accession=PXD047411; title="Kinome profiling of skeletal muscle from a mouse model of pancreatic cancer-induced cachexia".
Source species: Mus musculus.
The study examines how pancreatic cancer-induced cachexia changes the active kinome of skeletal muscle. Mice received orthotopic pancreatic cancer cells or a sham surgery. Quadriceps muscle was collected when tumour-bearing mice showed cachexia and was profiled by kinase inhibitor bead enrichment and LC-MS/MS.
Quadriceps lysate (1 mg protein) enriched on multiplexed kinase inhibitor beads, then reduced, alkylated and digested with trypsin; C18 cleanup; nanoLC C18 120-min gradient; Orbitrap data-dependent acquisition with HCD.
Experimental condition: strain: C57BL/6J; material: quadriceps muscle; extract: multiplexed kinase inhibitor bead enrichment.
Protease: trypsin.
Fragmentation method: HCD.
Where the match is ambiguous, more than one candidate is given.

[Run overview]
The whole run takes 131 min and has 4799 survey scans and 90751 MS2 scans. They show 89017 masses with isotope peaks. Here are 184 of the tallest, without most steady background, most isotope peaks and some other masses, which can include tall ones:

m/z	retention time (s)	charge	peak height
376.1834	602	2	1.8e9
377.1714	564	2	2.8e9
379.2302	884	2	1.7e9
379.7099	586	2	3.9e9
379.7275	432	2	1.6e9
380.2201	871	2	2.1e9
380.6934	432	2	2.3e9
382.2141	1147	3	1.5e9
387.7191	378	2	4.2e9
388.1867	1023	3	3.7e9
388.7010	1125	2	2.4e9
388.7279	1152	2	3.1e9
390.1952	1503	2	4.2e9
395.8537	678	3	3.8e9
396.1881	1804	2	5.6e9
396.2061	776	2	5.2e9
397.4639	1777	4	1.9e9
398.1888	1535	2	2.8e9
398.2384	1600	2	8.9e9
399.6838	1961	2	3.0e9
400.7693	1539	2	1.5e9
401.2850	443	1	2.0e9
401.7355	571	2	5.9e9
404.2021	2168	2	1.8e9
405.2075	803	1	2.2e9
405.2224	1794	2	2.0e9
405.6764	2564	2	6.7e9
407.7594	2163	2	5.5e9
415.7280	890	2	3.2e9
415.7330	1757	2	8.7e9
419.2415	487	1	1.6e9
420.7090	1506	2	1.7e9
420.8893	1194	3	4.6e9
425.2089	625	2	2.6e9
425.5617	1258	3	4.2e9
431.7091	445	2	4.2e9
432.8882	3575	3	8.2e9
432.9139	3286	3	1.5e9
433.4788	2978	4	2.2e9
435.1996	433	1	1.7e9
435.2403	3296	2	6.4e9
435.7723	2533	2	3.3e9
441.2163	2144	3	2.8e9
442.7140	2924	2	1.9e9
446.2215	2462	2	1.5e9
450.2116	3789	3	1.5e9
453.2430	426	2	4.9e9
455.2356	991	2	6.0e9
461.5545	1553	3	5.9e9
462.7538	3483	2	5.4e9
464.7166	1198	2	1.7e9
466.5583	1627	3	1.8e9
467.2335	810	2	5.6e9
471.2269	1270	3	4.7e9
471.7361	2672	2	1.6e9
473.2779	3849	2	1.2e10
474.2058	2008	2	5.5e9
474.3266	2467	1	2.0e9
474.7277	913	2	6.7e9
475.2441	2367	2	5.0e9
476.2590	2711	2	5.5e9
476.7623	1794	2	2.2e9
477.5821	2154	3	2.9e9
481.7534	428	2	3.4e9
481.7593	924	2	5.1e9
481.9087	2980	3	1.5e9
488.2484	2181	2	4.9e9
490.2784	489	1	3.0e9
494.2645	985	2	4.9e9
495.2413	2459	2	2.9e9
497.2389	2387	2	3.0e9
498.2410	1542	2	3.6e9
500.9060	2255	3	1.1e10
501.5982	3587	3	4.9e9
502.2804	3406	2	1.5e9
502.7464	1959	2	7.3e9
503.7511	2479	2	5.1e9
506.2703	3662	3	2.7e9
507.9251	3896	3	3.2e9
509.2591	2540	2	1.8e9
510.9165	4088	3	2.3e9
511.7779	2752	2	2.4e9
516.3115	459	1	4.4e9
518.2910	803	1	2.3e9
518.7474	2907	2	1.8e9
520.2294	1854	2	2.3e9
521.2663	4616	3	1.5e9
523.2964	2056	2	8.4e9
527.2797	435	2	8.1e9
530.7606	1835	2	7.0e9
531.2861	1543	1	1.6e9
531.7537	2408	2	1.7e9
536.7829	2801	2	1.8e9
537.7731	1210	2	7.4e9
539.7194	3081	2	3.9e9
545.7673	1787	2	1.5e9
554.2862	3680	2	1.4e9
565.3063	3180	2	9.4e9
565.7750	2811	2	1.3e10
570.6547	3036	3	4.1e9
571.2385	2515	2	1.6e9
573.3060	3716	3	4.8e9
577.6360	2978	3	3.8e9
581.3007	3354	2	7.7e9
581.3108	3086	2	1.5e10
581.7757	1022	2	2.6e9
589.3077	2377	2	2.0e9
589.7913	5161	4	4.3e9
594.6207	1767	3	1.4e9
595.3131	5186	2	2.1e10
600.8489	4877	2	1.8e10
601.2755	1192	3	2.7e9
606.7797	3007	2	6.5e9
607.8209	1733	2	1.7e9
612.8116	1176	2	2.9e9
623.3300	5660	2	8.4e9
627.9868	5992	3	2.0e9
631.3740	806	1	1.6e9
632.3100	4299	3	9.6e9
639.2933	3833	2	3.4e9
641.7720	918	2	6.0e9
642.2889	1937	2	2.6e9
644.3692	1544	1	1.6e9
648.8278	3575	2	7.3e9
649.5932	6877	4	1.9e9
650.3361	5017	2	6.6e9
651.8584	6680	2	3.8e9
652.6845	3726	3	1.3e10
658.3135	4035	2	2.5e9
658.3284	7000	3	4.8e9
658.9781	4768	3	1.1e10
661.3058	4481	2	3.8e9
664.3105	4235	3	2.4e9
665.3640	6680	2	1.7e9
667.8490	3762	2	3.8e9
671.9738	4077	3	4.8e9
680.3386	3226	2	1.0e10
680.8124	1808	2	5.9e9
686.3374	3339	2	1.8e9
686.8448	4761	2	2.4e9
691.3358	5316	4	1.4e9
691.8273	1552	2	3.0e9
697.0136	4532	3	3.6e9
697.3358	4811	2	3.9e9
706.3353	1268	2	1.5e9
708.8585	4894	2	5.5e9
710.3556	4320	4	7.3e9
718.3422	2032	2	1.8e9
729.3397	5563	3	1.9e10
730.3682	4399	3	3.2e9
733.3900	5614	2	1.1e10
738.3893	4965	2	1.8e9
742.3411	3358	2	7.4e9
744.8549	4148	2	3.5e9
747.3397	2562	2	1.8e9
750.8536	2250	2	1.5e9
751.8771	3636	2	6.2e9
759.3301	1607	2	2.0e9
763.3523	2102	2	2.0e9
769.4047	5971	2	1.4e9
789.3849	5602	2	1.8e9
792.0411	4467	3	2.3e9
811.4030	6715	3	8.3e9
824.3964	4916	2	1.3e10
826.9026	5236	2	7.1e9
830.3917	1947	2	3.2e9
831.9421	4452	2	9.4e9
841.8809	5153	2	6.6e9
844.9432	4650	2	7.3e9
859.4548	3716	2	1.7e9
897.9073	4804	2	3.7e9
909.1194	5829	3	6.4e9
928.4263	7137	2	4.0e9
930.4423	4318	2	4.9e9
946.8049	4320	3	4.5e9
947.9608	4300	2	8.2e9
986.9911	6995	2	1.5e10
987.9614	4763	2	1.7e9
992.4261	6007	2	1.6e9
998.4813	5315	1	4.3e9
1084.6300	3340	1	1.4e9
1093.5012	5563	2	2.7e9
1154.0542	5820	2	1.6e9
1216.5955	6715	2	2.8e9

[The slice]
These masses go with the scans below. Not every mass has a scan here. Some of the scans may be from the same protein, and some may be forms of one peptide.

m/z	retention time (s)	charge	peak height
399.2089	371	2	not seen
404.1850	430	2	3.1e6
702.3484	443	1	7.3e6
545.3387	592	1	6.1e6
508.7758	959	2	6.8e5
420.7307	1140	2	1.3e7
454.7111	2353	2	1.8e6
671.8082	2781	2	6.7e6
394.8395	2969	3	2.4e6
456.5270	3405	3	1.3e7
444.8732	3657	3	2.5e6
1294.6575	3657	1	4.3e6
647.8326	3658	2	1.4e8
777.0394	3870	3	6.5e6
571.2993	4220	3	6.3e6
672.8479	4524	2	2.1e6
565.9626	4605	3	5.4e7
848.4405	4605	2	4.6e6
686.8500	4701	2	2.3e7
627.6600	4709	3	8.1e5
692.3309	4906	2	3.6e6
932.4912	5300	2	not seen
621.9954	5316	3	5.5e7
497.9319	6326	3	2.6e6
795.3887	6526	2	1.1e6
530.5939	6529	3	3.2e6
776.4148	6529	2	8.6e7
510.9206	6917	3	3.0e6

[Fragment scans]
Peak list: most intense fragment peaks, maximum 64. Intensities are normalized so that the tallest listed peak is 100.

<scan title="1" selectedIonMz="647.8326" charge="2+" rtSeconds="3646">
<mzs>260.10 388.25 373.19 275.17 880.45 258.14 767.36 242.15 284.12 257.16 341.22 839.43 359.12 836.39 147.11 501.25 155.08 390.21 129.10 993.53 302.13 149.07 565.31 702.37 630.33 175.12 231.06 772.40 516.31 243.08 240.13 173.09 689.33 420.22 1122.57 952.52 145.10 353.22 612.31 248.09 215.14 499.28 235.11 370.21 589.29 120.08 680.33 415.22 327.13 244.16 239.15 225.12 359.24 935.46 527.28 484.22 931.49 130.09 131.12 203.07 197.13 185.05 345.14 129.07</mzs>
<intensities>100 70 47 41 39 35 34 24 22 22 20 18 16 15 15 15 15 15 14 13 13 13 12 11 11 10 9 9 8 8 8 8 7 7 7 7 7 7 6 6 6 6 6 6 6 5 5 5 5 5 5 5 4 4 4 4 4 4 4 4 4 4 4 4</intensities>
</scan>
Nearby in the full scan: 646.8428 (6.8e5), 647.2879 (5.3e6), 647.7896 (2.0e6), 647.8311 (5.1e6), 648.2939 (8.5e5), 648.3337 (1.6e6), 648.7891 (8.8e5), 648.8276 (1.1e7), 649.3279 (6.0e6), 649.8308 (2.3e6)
Peaks accounted for:
175.12  y1
565.31  y4
680.33  y5
767.36  y6
880.45  y7
993.53  y8
1122.57  y9
612.31  y10^2
173.09  b2
302.13  b3
415.22  b4
155.08  b2-18
284.12  b3-18
145.10  a2
Candidate sequences:
  ATEILSDNIYR: 99%
Protein: Nebulin (Neb, A0A571BF58)
Further peaks fit a co-eluting peptide: DDQVFSM[Oxidation]NPPK, 2+, precursor 647.29. Ions: y1 147.11, b2 231.06, y2 244.16, y3 341.22, b3 359.12, y6 689.33, y7 836.39, y8 935.46

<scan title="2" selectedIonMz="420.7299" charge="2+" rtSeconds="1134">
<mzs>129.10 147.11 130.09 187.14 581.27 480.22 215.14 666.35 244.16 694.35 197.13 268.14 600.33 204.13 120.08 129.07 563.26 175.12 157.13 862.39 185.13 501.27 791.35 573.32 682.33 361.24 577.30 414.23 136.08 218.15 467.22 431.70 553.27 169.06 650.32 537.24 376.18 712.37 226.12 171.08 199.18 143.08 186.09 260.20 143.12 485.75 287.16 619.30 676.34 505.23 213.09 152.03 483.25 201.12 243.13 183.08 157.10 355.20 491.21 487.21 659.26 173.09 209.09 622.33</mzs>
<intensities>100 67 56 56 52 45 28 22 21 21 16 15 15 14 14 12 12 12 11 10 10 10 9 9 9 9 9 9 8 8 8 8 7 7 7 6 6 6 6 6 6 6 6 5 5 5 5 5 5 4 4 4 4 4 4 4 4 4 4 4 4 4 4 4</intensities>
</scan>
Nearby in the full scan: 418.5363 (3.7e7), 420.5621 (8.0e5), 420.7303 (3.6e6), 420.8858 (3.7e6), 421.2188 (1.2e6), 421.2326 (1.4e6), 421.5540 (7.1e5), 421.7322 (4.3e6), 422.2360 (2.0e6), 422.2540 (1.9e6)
Peaks accounted for:
147.11  y1
260.20  y2
361.24  y3
573.32  y5
287.16  y5^2
268.14  b2
480.22  b4
581.27  b5
694.35  b6
129.10  y1-18
130.09  y1-17
563.26  b5-18
676.34  b6-18
553.27  a5
666.35  a6
Candidate sequences:
  [Gln->pyro-Glu]-QRPDTLK: 90%
Protein: Nebulin (Neb, A0A571BF58)
Further peaks fit a co-eluting peptide: TLLAAGDKDGDGK, 3+, precursor 420.88. Ions: y2 204.13, b2 215.14, y4 376.18, y5 491.21, y6 619.30, y8 791.35, y9 862.39

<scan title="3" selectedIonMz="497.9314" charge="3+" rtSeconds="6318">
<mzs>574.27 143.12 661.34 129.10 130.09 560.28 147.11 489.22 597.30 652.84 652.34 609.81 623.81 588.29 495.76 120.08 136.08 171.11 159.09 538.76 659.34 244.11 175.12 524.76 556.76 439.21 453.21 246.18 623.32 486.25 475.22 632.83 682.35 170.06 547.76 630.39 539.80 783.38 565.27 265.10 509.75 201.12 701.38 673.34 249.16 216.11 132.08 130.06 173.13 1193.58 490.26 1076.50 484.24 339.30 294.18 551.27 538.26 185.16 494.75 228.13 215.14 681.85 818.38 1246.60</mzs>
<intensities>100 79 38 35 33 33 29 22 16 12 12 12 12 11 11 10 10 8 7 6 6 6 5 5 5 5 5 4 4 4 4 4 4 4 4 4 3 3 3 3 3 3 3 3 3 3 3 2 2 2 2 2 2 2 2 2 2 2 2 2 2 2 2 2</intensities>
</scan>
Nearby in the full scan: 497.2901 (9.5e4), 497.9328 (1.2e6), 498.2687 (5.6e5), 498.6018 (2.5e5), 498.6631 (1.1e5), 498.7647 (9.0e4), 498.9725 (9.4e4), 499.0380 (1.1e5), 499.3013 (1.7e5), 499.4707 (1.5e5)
Peaks accounted for:
147.11  y1
246.18  y2
173.13  y3^2
490.26  y9^2
539.80  y10^2
632.83  y11^2
661.34  y12^2
171.11  b2
228.13  b3
1246.60  b12
129.10  y1-18
130.09  y1-17
652.34  y12-18^2
652.84  y12-17^2
143.12  a2
159.09  Imm-W
Candidate sequences:
  GIGWVPIGSLEVVK and a calcium ion in place of two protons (+37.947 Da), position not fixed by the fragments: 90%
Protein: Nebulin (Neb, A0A571BF58)

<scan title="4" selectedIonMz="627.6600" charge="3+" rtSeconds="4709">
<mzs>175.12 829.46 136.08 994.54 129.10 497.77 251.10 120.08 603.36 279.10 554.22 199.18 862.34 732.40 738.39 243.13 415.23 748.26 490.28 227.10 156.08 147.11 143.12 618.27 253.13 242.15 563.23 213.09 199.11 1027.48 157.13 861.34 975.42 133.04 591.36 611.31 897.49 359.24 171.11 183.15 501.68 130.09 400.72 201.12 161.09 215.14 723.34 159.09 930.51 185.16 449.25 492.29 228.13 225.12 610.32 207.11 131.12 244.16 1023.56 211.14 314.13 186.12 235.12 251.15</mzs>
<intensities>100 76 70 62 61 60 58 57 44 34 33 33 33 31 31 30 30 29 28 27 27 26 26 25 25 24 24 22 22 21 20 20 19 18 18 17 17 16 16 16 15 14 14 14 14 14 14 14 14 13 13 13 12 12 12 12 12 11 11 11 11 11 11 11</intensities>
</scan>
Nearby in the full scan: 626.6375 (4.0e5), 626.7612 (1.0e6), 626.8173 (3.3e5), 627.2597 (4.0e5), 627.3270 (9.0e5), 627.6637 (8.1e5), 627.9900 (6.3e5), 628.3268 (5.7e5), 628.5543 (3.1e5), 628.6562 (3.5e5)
Peaks accounted for:
175.12  y1
359.24  y3
490.28  y4
603.36  y5
732.40  y6
829.46  y7
415.23  y7^2
930.51  y8
242.15  b2
492.29  b4
591.36  b5
738.39  b6
225.12  b2-17
314.13  internal-PDT
Candidate sequences:
  IQIHVM[Oxidation]PDTPEIMLAR at M+1: 98%
Protein: Nebulin (Neb, A0A571BF58)

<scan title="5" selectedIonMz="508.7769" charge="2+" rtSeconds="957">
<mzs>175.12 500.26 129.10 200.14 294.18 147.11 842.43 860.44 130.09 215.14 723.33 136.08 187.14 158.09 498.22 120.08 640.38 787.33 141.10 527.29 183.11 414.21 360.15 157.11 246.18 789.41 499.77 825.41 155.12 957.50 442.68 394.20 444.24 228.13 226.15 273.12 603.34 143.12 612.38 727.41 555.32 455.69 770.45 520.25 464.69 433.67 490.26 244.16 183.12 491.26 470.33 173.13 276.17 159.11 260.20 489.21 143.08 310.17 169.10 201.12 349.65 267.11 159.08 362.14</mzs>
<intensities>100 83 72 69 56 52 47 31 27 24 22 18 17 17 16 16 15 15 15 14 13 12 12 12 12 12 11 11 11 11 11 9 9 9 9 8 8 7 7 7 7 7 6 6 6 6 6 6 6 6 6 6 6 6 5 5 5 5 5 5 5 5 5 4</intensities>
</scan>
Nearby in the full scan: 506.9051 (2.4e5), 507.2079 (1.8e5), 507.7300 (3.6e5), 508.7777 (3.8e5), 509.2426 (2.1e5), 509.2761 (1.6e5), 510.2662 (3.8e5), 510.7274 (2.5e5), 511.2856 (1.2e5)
Peaks accounted for:
175.12  y1
490.26  y4
603.34  y5
789.41  y7
860.44  y8
414.21  b4
527.29  b5
640.38  b6
727.41  b7
842.43  b8
157.11  y1-18
158.09  y1-17
273.12  y2-17
360.15  y3-17
825.41  b8-17
612.38  a6
499.77  precursor-18^2
500.26  precursor-17^2
Candidate sequences:
  RAGEILSDR: 99%
Protein: Nebulin (Neb, A0A571BF58)

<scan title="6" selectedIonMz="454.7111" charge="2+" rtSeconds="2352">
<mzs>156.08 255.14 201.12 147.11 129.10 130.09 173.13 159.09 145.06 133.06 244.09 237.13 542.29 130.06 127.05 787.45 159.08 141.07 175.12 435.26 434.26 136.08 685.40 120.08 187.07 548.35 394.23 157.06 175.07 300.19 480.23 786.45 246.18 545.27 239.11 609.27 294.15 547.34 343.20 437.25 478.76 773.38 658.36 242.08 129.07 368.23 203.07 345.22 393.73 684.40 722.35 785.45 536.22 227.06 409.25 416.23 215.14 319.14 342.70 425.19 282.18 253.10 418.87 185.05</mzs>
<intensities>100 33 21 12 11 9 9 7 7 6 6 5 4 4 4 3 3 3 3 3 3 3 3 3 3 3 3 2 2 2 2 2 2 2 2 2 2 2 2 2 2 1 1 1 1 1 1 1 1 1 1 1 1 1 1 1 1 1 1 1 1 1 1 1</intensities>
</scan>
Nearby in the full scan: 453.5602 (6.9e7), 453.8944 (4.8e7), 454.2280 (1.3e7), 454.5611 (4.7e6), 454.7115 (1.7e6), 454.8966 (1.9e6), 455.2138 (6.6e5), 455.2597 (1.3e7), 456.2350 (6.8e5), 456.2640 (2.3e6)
Peaks accounted for:
147.11  y1
294.15  y2
480.23  y3
609.27  y4
722.35  y5
187.07  b2
129.10  y1-18
130.09  y1-17
416.23  y3-64
545.27  y4-64
658.36  y5-64
773.38  y6-64
159.08  a2
159.09  Imm-W
Candidate sequences:
  ADLEWM[Oxidation]K: 90%
Protein: Nebulin (Neb, A0A571BF58)
Further peaks fit a co-eluting peptide: GSDQWTHISTVK, 3+, precursor 453.56. Ions: b2 145.06, y2 246.18, y4 434.26, y5 547.34, y6 684.40, y7 785.45

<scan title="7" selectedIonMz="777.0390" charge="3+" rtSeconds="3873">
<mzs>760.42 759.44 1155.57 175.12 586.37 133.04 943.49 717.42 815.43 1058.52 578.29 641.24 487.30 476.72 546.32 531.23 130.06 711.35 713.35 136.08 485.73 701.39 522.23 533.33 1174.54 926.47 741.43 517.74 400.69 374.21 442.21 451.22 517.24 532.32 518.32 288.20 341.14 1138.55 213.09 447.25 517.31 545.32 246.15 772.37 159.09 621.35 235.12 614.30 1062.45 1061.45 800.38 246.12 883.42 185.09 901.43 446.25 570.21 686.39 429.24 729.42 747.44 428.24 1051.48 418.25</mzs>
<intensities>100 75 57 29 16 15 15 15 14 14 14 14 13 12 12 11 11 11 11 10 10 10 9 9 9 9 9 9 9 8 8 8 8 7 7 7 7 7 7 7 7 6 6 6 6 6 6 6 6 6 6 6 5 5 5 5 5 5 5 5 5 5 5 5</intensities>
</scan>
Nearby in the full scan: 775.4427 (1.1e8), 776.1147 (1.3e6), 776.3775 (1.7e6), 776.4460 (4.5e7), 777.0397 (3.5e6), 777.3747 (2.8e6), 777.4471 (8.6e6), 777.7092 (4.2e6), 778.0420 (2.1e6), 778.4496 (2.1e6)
Peaks accounted for:
175.12  y1
246.15  y2
374.21  y3
487.30  y4
586.37  y5
701.39  y6
815.43  y7
943.49  y8
1058.52  y9
1155.57  y10
578.29  y10^2
235.12  b2
614.30  b5
800.38  b6
400.69  b6^2
901.43  b7
451.22  b7^2
1061.45  b8
531.23  b8^2
1174.54  b9
926.47  y8-17
1138.55  y10-17
883.42  b7-18
442.21  b7-18^2
522.23  b8-18^2
185.09  internal-PD-28
213.09  internal-PD
341.14  internal-PDQ
570.21  internal-PDQND
133.04  Imm-C(cam)
159.09  Imm-W
1062.45  b8 isotope
Candidate sequences:
  HPLHEWTC[Carbamidomethyl]LPDQNDVIQAR: 99%
Protein: Nebulin (Neb, A0A571BF58)

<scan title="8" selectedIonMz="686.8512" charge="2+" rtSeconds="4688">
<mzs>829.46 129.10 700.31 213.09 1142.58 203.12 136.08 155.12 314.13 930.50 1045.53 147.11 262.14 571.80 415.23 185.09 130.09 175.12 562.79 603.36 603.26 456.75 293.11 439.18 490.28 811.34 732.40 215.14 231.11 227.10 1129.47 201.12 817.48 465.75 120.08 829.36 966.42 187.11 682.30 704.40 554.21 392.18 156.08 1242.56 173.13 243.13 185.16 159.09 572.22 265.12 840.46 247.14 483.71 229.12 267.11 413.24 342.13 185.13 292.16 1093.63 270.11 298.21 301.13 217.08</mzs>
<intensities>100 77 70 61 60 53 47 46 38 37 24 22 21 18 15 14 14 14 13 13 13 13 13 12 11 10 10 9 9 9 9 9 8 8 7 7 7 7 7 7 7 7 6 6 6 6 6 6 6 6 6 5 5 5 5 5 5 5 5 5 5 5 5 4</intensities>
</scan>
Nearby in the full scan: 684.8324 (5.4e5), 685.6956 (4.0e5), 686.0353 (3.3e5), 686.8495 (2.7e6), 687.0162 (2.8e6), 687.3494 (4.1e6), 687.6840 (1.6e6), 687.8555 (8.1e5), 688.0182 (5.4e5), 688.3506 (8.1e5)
Peaks accounted for:
175.12  y1
490.28  y4
603.36  y5
732.40  y6
829.46  y7
415.23  y7^2
930.50  y8
465.75  y8^2
1045.53  y9
1142.58  y10
571.80  y10^2
231.11  b2
456.75  y8-18^2
562.79  y10-18^2
203.12  a2
314.13  internal-PDT
Candidate sequences:
  VMPDTPEIMLAR: 99%
Protein: Nebulin (Neb, A0A571BF58)

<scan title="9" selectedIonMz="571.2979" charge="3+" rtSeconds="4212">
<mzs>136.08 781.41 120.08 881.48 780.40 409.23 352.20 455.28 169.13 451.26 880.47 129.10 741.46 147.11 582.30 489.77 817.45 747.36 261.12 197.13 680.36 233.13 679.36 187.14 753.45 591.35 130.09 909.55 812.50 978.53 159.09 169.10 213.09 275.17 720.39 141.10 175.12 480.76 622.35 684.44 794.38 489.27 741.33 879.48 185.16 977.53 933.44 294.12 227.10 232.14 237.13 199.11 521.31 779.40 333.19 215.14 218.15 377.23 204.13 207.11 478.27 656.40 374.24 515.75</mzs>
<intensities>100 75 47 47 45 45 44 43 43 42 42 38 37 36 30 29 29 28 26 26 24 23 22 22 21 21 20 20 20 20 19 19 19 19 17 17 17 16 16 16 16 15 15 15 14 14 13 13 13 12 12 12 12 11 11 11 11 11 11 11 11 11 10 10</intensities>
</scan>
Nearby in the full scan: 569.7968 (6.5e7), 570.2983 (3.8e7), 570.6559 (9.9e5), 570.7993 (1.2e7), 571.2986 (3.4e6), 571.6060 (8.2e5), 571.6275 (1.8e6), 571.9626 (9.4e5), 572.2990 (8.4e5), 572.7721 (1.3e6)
Peaks accounted for:
147.11  y1
218.15  y2
478.27  y4
591.35  y5
720.39  y6
817.45  y7
409.23  y7^2
215.14  b2
352.20  b3
451.26  b4
582.30  b5
679.36  b6
794.38  b7
129.10  y1-18
130.09  y1-17
656.40  y6-64
753.45  y7-64
377.23  y7-64^2
197.13  b2-18
187.14  a2
Candidate sequences:
  TIHVMPDTPEIM[Oxidation]LAK: 99%
Protein: Nebulin (Neb, A0A571BF58)
Further peaks fit a co-eluting peptide: NVHFGDAADYTFVAGK, 3+, precursor 571.27. Ions: y2 204.13, y3 275.17, y4 374.24, y5 521.31, y6 622.35, b7 741.33

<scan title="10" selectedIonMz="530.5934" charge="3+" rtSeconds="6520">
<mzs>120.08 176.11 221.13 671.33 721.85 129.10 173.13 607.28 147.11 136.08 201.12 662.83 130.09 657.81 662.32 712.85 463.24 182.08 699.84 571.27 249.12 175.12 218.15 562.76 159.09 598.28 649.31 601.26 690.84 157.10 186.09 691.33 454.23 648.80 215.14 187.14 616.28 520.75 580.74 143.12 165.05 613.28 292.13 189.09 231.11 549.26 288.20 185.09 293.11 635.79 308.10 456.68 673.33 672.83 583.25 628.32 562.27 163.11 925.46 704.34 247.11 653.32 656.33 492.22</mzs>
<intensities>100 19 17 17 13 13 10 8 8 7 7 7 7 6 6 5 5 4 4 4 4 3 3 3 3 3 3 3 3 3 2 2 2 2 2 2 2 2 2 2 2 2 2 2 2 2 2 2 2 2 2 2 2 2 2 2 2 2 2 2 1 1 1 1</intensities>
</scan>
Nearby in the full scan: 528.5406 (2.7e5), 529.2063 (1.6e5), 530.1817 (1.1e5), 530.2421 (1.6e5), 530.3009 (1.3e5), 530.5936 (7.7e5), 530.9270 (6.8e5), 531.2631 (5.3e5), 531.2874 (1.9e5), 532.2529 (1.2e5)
Peaks accounted for:
147.11  y1
218.15  y2
925.46  y8
463.24  y8^2
520.75  y9^2
571.27  y10^2
671.33  y12^2
721.85  y13^2
249.12  b2
129.10  y1-18
130.09  y1-17
201.12  y2-17
454.23  y8-18^2
562.27  y10-18^2
562.76  y10-17^2
662.32  y12-18^2
712.85  y13-18^2
231.11  b2-18
221.13  a2
187.14  internal-IT-28
189.09  internal-TS
215.14  internal-IT
120.08  Imm-F
662.83  y12-18^2 isotope
Candidate sequences:
  FTSITDSLEQVLAK, carrying a calcium ion in place of two protons (+37.947 Da) at an undetermined site: 90%
Protein: Nebulin (Neb, A0A571BF58)

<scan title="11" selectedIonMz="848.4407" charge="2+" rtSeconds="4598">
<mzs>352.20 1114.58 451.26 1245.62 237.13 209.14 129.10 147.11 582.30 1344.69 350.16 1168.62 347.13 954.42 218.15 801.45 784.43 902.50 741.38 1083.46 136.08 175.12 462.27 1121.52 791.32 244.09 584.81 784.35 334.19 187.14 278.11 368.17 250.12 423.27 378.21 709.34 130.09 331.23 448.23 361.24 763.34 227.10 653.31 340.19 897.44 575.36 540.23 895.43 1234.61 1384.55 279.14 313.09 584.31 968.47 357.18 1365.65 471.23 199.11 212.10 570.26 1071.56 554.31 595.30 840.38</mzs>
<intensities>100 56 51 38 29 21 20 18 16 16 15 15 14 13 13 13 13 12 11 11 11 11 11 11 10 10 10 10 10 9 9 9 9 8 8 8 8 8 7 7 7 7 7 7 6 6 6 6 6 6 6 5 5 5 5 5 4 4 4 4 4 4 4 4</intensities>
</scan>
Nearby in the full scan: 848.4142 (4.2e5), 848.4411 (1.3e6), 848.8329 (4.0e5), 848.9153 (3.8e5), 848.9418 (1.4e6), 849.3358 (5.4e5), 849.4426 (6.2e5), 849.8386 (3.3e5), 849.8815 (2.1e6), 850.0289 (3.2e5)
Compared with scan 9, this peptide measures about 16.01 Da lighter. Shared peaks include that scan's b3, b4, b5, y1 and y2. Shifted by that mass: scan 9's y4 to 462.27, y5 to 575.36, y7 to 801.45.
Peaks accounted for:
147.11  y1
218.15  y2
331.23  y3
462.27  y4
575.36  y5
801.45  y7
902.50  y8
1114.58  y10
1245.62  y11
1344.69  y12
741.38  y13^2
352.20  b3
451.26  b4
582.30  b5
895.43  b8
1121.52  b10
1234.61  b11
1365.65  b12
129.10  y1-18
130.09  y1-17
784.43  y7-17
334.19  b3-18
187.14  a2
423.27  a4
554.31  a5
199.11  internal-TP
209.14  internal-HV-28
227.10  internal-PE
237.13  internal-HV
340.19  internal-PEI
368.17  internal-HVM
471.23  internal-PEIM
540.23  internal-PDTPE
584.31  internal-PEIML
653.31  internal-PDTPEI
Candidate sequences:
  TIHVMPDTPEIMLAK: 99%
Protein: Nebulin (Neb, A0A571BF58)

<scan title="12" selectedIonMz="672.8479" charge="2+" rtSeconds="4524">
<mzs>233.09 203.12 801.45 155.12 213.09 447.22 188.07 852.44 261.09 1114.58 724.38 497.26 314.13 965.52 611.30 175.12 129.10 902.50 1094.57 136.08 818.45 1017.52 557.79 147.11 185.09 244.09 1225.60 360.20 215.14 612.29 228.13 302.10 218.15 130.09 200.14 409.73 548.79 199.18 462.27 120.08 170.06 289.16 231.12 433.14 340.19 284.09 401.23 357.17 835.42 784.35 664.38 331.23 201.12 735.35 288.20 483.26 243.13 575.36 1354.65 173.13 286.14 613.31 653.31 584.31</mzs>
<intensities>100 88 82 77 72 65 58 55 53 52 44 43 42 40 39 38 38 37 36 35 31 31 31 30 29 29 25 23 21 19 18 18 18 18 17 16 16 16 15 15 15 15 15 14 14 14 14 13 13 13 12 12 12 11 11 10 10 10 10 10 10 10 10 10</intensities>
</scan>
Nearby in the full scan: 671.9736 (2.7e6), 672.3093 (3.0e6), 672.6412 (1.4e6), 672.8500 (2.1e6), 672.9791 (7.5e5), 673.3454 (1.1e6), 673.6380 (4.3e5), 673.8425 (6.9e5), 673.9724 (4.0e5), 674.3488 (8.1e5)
Relative to scan 11, the neutral mass is about 351.19 Da lighter. The peaks in common include that scan's y1, y2, y3, y4, y5, y7, y8 and y10. Moved by the same mass: scan 11's b5 to 231.12 (b2 here).
Peaks accounted for:
147.11  y1
218.15  y2
331.23  y3
462.27  y4
575.36  y5
801.45  y7
401.23  y7^2
902.50  y8
1017.52  y9
1114.58  y10
557.79  y10^2
231.12  b2
129.10  y1-18
130.09  y1-17
200.14  y2-18
201.12  y2-17
548.79  y10-18^2
203.12  a2
314.13  internal-PDT
340.19  internal-PEI
584.31  internal-PEIML
653.31  internal-PDTPEI
Candidate sequences:
  VMPDTPEIMLAK: 99%
Protein: Nebulin (Neb, A0A571BF58)

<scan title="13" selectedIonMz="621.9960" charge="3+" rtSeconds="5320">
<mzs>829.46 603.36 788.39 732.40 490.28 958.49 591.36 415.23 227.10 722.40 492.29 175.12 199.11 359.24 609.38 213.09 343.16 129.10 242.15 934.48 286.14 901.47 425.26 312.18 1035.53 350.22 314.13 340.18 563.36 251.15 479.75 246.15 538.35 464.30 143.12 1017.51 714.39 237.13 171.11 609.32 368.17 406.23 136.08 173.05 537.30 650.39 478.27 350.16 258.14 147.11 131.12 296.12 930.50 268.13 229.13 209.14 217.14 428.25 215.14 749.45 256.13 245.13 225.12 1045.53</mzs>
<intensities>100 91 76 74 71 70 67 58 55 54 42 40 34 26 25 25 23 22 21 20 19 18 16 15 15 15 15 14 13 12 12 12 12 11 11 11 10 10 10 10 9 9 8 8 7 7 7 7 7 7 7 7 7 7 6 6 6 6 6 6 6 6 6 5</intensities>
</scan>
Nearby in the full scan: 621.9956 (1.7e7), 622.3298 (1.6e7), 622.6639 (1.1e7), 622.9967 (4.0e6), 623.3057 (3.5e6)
Against scan 8, this peptide measures about 491.28 Da heavier. Shared peaks include scan 8's y1, y4, y5, y6, y7, y7^2, y8 and y9. Moved by the same mass: that scan's b2 to 722.40 (b6 here).
Peaks accounted for:
175.12  y1
246.15  y2
359.24  y3
490.28  y4
603.36  y5
732.40  y6
829.46  y7
415.23  y7^2
930.50  y8
1045.53  y9
242.15  b2
492.29  b4
591.36  b5
722.40  b6
934.48  b8
1035.53  b9
229.13  y2-17
714.39  y6-18
406.23  y7-18^2
225.12  b2-17
1017.51  b9-18
464.30  a4
563.36  a5
171.11  internal-TP-28
199.11  internal-TP
209.14  internal-HV-28
213.09  internal-PD
217.14  internal-IM-28
227.10  internal-PE
237.13  internal-HV
245.13  internal-IM
251.15  internal-IH
296.12  internal-PDT-18
314.13  internal-PDT
340.18  internal-PEI
350.22  internal-IHV
368.17  internal-HVM
478.27  internal-QIHV
Candidate sequences:
  IQIHVMPDTPEIMLAR: 99%
Protein: Nebulin (Neb, A0A571BF58)

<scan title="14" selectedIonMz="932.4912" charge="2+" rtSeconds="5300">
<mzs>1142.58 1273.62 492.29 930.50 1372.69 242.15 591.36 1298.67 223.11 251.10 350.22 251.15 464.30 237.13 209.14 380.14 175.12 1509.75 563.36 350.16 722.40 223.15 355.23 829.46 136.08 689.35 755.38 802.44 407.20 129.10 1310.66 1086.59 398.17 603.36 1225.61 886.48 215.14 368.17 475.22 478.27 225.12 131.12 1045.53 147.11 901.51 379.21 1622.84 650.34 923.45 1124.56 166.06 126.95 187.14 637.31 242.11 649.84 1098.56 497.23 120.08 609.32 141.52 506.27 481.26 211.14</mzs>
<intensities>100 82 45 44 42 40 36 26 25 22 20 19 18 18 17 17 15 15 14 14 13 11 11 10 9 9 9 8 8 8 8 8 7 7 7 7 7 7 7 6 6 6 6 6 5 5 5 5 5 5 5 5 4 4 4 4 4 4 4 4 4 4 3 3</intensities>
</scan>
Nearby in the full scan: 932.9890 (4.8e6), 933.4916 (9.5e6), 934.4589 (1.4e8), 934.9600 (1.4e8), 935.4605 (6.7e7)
The same neutral mass as scan 13, in a different charge state and at about the same time. Shared peaks include scan 13's b4, b5, b6, y1, y5, y7, y8 and y9.
Peaks accounted for:
175.12  y1
603.36  y5
829.46  y7
930.50  y8
1045.53  y9
1142.58  y10
1273.62  y11
637.31  y11^2
1372.69  y12
1509.75  y13
755.38  y13^2
1622.84  y14
242.15  b2
355.23  b3
492.29  b4
591.36  b5
722.40  b6
225.12  b2-17
464.30  a4
563.36  a5
209.14  internal-HV-28
223.15  internal-IH-28
237.13  internal-HV
251.15  internal-IH
350.22  internal-IHV
368.17  internal-HVM
379.21  internal-QIH
478.27  internal-QIHV
481.26  internal-IHVM
Candidate sequences:
  IQIHVMPDTPEIMLAR: 99%
Protein: Nebulin (Neb, A0A571BF58)

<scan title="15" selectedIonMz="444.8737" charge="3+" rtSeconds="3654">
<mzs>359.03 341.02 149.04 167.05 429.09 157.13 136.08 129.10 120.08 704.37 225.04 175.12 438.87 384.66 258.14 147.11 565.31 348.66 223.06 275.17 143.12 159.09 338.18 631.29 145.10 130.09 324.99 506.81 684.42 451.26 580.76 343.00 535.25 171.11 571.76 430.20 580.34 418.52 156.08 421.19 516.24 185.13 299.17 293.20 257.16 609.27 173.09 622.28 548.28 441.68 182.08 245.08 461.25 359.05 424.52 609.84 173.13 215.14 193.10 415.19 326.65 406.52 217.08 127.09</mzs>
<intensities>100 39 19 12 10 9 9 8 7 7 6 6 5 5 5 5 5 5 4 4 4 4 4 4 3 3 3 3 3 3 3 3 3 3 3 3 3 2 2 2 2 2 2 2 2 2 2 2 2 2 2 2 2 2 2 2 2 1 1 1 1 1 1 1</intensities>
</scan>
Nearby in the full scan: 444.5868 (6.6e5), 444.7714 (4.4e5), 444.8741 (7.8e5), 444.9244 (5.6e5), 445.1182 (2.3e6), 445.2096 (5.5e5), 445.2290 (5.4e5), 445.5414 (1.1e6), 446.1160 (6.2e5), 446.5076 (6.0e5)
Peaks accounted for:
175.12  y1
338.18  y2
451.26  y3
565.31  y4
516.24  y8^2
580.76  y9^2
631.29  y10^2
421.19  y10^3
173.09  b2
548.28  y4-17
571.76  y9-18^2
622.28  y10-18^2
145.10  a2
438.87  precursor-18^3
136.08  Imm-Y
Candidate sequences:
  ATEILSDNIYR plus a calcium ion in place of two protons (+37.947 Da), site not determined: 40%
  another sequence or form: 60%
Protein: Nebulin (Neb, A0A571BF58), if the peptide is right

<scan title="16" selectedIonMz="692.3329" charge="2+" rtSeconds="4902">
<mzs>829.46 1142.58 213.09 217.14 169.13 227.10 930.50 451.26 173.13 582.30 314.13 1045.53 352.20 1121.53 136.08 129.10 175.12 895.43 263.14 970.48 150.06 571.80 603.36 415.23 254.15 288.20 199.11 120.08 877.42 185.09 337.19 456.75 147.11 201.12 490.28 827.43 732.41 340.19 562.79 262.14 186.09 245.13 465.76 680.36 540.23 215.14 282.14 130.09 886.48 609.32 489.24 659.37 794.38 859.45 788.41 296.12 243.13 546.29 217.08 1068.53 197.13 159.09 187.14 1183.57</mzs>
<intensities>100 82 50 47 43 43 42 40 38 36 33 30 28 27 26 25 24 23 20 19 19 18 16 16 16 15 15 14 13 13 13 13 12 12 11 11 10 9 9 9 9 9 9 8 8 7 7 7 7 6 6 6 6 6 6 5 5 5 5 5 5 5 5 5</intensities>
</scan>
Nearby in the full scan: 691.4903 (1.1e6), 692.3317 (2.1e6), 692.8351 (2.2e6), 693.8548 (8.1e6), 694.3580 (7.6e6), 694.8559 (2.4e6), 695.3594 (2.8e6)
Compared with scan 11, this peptide measures about 312.22 Da lighter. Recurring here: scan 11's b3, b4, b5, b8 and b10. Moved by the same mass: scan 11's y4 to 150.06 (y1 here), y5 to 263.14 (y2 here), y7 to 489.24 (y4 here).
Peaks accounted for:
150.06  y1
263.14  y2
489.24  y4
215.14  b2
352.20  b3
451.26  b4
582.30  b5
340.19  b6^2
794.38  b7
895.43  b8
1121.53  b10
245.13  y2-18
197.13  b2-18
877.42  b8-18
187.14  a2
296.12  internal-PDT-18
314.13  internal-PDT
540.23  internal-PDTPE
Candidate sequences:
  TIHVMPDTPEIM: 99%
Protein: Nebulin (Neb, A0A571BF58)

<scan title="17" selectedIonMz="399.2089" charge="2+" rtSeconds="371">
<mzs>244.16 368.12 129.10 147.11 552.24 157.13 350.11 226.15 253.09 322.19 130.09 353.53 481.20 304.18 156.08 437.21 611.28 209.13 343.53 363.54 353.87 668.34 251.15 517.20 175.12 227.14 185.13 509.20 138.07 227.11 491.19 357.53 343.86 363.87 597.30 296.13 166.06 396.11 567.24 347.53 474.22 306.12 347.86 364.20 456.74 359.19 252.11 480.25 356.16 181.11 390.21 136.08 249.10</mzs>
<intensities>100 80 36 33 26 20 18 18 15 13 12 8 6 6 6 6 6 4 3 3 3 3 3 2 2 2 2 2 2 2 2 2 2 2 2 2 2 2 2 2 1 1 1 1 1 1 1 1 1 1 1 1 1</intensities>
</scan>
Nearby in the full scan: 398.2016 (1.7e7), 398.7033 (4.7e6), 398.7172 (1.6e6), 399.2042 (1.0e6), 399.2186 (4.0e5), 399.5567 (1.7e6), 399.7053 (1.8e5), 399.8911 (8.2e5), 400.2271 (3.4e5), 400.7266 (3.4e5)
Peaks accounted for:
147.11  y1
244.16  y2
359.19  y3
474.22  y4
611.28  y5
185.13  b2
322.19  b3
437.21  b4
552.24  b5
129.10  y1-18
130.09  y1-17
226.15  y2-18
227.14  y2-17
304.18  b3-18
157.13  a2
251.15  internal-IH
253.09  internal-HD
368.12  internal-HDD
481.20  internal-IHDD
Candidate sequences:
  AIHDDPK at M+2: 90%
Protein: Nebulin (Neb, A0A571BF58)

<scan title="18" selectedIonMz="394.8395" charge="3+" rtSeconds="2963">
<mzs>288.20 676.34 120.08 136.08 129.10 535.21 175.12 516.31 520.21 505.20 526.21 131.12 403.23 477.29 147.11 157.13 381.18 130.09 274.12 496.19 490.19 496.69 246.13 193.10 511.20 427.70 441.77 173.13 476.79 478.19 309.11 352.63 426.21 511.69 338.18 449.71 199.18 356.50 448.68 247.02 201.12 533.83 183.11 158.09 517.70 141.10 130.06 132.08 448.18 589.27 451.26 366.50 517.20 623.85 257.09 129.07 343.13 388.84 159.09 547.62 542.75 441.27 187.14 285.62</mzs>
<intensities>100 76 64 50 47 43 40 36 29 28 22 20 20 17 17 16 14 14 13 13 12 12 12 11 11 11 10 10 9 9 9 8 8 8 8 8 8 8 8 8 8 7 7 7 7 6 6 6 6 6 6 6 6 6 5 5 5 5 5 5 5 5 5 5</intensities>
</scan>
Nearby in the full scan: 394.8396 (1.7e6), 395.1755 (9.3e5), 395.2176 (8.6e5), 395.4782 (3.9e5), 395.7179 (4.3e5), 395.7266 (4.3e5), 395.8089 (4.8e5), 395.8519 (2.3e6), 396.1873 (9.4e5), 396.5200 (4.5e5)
Peaks accounted for:
175.12  y1
338.18  y2
451.26  y3
478.19  y7^2
535.21  y8^2
158.09  y1-17
526.21  y8-18^2
388.84  precursor-18^3
136.08  Imm-Y
Candidate sequences:
  INYSESLYR + a calcium ion in place of two protons (+37.947 Da) (site open): 90%
Protein: Nebulin (Neb, A0A571BF58)

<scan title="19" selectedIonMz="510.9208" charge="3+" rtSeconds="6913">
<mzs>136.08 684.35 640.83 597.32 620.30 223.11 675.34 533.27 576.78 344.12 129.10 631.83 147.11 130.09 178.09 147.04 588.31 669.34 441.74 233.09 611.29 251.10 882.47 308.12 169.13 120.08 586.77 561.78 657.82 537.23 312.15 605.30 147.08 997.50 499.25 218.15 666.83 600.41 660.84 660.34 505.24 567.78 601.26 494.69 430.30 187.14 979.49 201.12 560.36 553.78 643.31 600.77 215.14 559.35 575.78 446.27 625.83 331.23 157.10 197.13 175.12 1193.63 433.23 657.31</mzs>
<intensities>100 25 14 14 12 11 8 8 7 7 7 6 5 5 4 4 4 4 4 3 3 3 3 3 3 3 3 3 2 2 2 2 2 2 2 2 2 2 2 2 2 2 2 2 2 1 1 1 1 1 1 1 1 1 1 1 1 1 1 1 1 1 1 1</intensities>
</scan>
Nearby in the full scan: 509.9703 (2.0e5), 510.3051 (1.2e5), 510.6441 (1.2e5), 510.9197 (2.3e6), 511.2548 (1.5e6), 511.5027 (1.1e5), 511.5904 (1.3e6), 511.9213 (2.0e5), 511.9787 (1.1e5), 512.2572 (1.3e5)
Peaks accounted for: nothing assigned
Candidate sequences: unassigned

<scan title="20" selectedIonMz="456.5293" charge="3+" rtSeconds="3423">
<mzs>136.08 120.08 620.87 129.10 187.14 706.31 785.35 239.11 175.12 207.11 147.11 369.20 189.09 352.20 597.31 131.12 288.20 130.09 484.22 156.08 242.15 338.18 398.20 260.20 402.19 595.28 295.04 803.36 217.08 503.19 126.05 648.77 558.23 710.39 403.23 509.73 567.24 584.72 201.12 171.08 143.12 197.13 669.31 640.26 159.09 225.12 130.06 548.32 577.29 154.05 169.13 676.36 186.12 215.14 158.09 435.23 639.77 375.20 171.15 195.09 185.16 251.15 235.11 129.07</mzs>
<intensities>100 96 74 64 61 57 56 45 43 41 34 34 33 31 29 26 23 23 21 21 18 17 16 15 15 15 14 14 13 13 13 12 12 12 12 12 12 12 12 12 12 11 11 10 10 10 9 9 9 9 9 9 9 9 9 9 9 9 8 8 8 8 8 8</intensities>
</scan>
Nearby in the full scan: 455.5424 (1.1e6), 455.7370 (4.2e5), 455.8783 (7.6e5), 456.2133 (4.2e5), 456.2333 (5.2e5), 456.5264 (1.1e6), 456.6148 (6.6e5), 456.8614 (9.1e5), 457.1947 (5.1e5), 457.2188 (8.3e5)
Peaks accounted for:
147.11  y1
509.73  y8^2
567.24  y9^2
648.77  y10^2
235.11  b2
129.10  y1-18
130.09  y1-17
558.23  y9-18^2
639.77  y10-18^2
640.26  y10-17^2
207.11  a2
136.08  Imm-Y
Candidate sequences:
  AYDLQSDNLYK plus a calcium ion in place of two protons (+37.947 Da), site not determined: 40%
  another sequence or form: 60%
Protein: Nebulin (Neb, A0A571BF58), if the peptide is right

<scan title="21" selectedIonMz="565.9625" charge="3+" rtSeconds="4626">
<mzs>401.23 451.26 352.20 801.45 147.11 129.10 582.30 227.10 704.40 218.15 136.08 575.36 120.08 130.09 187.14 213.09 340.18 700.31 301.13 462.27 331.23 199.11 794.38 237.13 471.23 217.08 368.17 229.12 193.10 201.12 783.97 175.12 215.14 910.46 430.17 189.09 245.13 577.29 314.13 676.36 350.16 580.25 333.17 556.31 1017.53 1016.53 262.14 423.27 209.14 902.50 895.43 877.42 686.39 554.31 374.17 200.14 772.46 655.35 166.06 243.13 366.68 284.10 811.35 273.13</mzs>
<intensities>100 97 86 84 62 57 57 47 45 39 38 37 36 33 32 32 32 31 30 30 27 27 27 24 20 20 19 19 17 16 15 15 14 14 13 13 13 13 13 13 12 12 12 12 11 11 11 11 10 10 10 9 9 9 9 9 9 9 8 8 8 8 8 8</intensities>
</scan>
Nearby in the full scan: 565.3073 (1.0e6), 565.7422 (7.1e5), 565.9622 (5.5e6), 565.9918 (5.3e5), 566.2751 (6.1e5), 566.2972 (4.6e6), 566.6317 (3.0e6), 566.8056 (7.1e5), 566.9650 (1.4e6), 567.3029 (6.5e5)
The same neutral mass as scan 11, at another charge and at about the same time. Shared peaks include scan 11's b8, y1, y2, y3, y4, y5, y7 and y8.
Peaks accounted for:
147.11  y1
218.15  y2
331.23  y3
462.27  y4
575.36  y5
704.40  y6
801.45  y7
401.23  y7^2
902.50  y8
1017.53  y9
215.14  b2
352.20  b3
451.26  b4
582.30  b5
340.18  b6^2
794.38  b7
895.43  b8
129.10  y1-18
130.09  y1-17
200.14  y2-18
201.12  y2-17
686.39  y6-18
877.42  b8-18
187.14  a2
423.27  a4
554.31  a5
189.09  internal-DT-28
199.11  internal-TP
209.14  internal-HV-28
213.09  internal-PD
217.08  internal-DT
227.10  internal-PE
237.13  internal-HV
243.13  internal-EI
245.13  internal-IM
314.13  internal-PDT
368.17  internal-HVM
374.17  internal-EIM
471.23  internal-PEIM
655.35  internal-PEIMLA
Candidate sequences:
  TIHVMPDTPEIMLAK: 99%
Protein: Nebulin (Neb, A0A571BF58)

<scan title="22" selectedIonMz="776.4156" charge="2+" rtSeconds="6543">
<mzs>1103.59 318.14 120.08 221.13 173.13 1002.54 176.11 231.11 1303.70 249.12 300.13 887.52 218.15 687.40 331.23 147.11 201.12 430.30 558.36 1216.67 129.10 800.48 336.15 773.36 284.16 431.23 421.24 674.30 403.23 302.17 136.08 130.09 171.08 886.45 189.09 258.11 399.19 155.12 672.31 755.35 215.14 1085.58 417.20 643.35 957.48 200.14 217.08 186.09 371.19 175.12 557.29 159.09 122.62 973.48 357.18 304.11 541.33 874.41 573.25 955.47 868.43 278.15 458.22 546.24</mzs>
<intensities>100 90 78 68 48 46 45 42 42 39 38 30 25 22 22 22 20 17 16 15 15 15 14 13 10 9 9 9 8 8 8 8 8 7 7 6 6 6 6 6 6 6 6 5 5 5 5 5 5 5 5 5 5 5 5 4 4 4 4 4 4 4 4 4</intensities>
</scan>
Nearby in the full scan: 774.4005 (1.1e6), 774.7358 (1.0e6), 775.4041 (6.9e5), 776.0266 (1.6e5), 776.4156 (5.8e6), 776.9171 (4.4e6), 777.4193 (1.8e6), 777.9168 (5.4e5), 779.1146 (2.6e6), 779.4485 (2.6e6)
Relative to scan 10, the neutral mass is about 37.94 Da lighter. The peaks in common include that scan's b2, y1 and y2. Shifted by that mass: scan 10's y8 to 887.52.
Peaks accounted for:
147.11  y1
218.15  y2
331.23  y3
430.30  y4
558.36  y5
687.40  y6
800.48  y7
887.52  y8
1002.54  y9
1103.59  y10
1216.67  y11
1303.70  y12
249.12  b2
336.15  b3
129.10  y1-18
130.09  y1-17
200.14  y2-18
201.12  y2-17
541.33  y5-17
1085.58  y10-18
643.35  y12-18^2
231.11  b2-18
318.14  b3-18
431.23  b4-18
221.13  a2
171.08  internal-TS-18
189.09  internal-TS
215.14  internal-IT
217.08  internal-TD
258.11  internal-EQ
284.16  internal-TSI-18
302.17  internal-TSI
304.11  internal-TDS
357.18  internal-EQV
371.19  internal-LEQ
417.20  internal-SITD
458.22  internal-SLEQ
120.08  Imm-F
Candidate sequences:
  FTSITDSLEQVLAK: 99%
Protein: Nebulin (Neb, A0A571BF58)

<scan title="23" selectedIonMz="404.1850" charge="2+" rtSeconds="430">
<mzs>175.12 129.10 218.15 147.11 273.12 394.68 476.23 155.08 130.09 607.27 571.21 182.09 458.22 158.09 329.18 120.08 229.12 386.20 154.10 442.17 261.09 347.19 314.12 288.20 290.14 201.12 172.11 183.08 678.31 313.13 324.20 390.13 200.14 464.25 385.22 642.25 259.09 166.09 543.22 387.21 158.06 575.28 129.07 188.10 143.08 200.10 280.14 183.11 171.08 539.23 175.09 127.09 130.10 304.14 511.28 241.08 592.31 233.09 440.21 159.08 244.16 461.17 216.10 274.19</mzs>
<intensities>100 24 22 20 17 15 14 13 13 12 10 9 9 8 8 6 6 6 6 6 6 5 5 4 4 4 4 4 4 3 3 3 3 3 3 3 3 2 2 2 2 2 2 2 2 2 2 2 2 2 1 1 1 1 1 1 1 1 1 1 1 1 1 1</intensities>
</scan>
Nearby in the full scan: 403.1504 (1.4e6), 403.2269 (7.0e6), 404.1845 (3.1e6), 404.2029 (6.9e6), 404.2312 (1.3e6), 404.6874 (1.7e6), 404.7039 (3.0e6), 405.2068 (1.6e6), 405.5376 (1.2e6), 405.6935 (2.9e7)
Peaks accounted for:
147.11  y1
218.15  y2
347.19  y3
476.23  y4
607.27  y5
304.14  y5^2
678.31  y6
200.10  b2
129.10  y1-18
130.09  y1-17
200.14  y2-18
201.12  y2-17
329.18  y3-18
458.22  y4-18
182.09  b2-18
183.08  b2-17
313.13  b3-18
314.12  b3-17
442.17  b4-18
571.21  b5-18
642.25  b6-18
172.11  a2
394.68  precursor-18^2
390.13  internal-MEE
461.17  internal-AMEE
Candidate sequences:
  QAMEEAK at M+1: 90%
Protein: Nebulin (Neb, A0A571BF58)

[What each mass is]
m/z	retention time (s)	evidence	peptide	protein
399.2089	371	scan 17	AIHDDPK at M+2	Neb
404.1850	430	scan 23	QAMEEAK at M+1	Neb
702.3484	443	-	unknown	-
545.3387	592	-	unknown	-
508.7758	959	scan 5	RAGEILSDR	Neb
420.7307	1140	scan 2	[Gln->pyro-Glu]-QRPDTLK	Neb
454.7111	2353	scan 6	ADLEWM[Oxidation]K	Neb
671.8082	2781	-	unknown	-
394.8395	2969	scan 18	INYSESLYR with a calcium ion in place of two protons (+37.947 Da); the site is not settled	Neb
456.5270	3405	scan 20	AYDLQSDNLYK and a calcium ion in place of two protons (+37.947 Da), position not fixed by the fragments (only a guess)	Neb, if the peptide is right
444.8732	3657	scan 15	ATEILSDNIYR and a calcium ion in place of two protons (+37.947 Da), position not fixed by the fragments (only a guess)	Neb, if the peptide is right
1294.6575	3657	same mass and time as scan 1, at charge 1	ATEILSDNIYR	Neb
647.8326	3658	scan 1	ATEILSDNIYR	Neb
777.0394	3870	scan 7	HPLHEWTC[Carbamidomethyl]LPDQNDVIQAR	Neb
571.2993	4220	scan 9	TIHVMPDTPEIM[Oxidation]LAK	Neb
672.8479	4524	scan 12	VMPDTPEIMLAK	Neb
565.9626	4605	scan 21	TIHVMPDTPEIMLAK	Neb
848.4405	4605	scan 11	TIHVMPDTPEIMLAK	Neb
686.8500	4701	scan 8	VMPDTPEIMLAR	Neb
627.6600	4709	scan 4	IQIHVM[Oxidation]PDTPEIMLAR at M+1	Neb
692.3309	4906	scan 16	TIHVMPDTPEIM	Neb
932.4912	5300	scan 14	IQIHVMPDTPEIMLAR	Neb
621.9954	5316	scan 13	IQIHVMPDTPEIMLAR	Neb
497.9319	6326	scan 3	GIGWVPIGSLEVVK + a calcium ion in place of two protons (+37.947 Da) (site open)	Neb
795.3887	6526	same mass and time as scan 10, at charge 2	FTSITDSLEQVLAK + a calcium ion in place of two protons (+37.947 Da) (site open)	Neb
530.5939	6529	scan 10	FTSITDSLEQVLAK and a calcium ion in place of two protons (+37.947 Da), position not fixed by the fragments	Neb
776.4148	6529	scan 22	FTSITDSLEQVLAK	Neb
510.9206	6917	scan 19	unknown	-

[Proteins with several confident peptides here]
- Scans 1, 2, 3, 4, 5, 6, 7, 8, 9, 10, 11, 12, 13, 14, 16, 17, 18, 21, 22 and 23: 15 peptides of Nebulin (Neb, A0A571BF58). These scans cover residues 3213-3228, 3475-3490, 3534-3540, 3593-3611, 3624-3644, 3648-3679, 3700-3714 and 3890-3898 of its 7523 residues. Scans 15 and 20 may belong here too.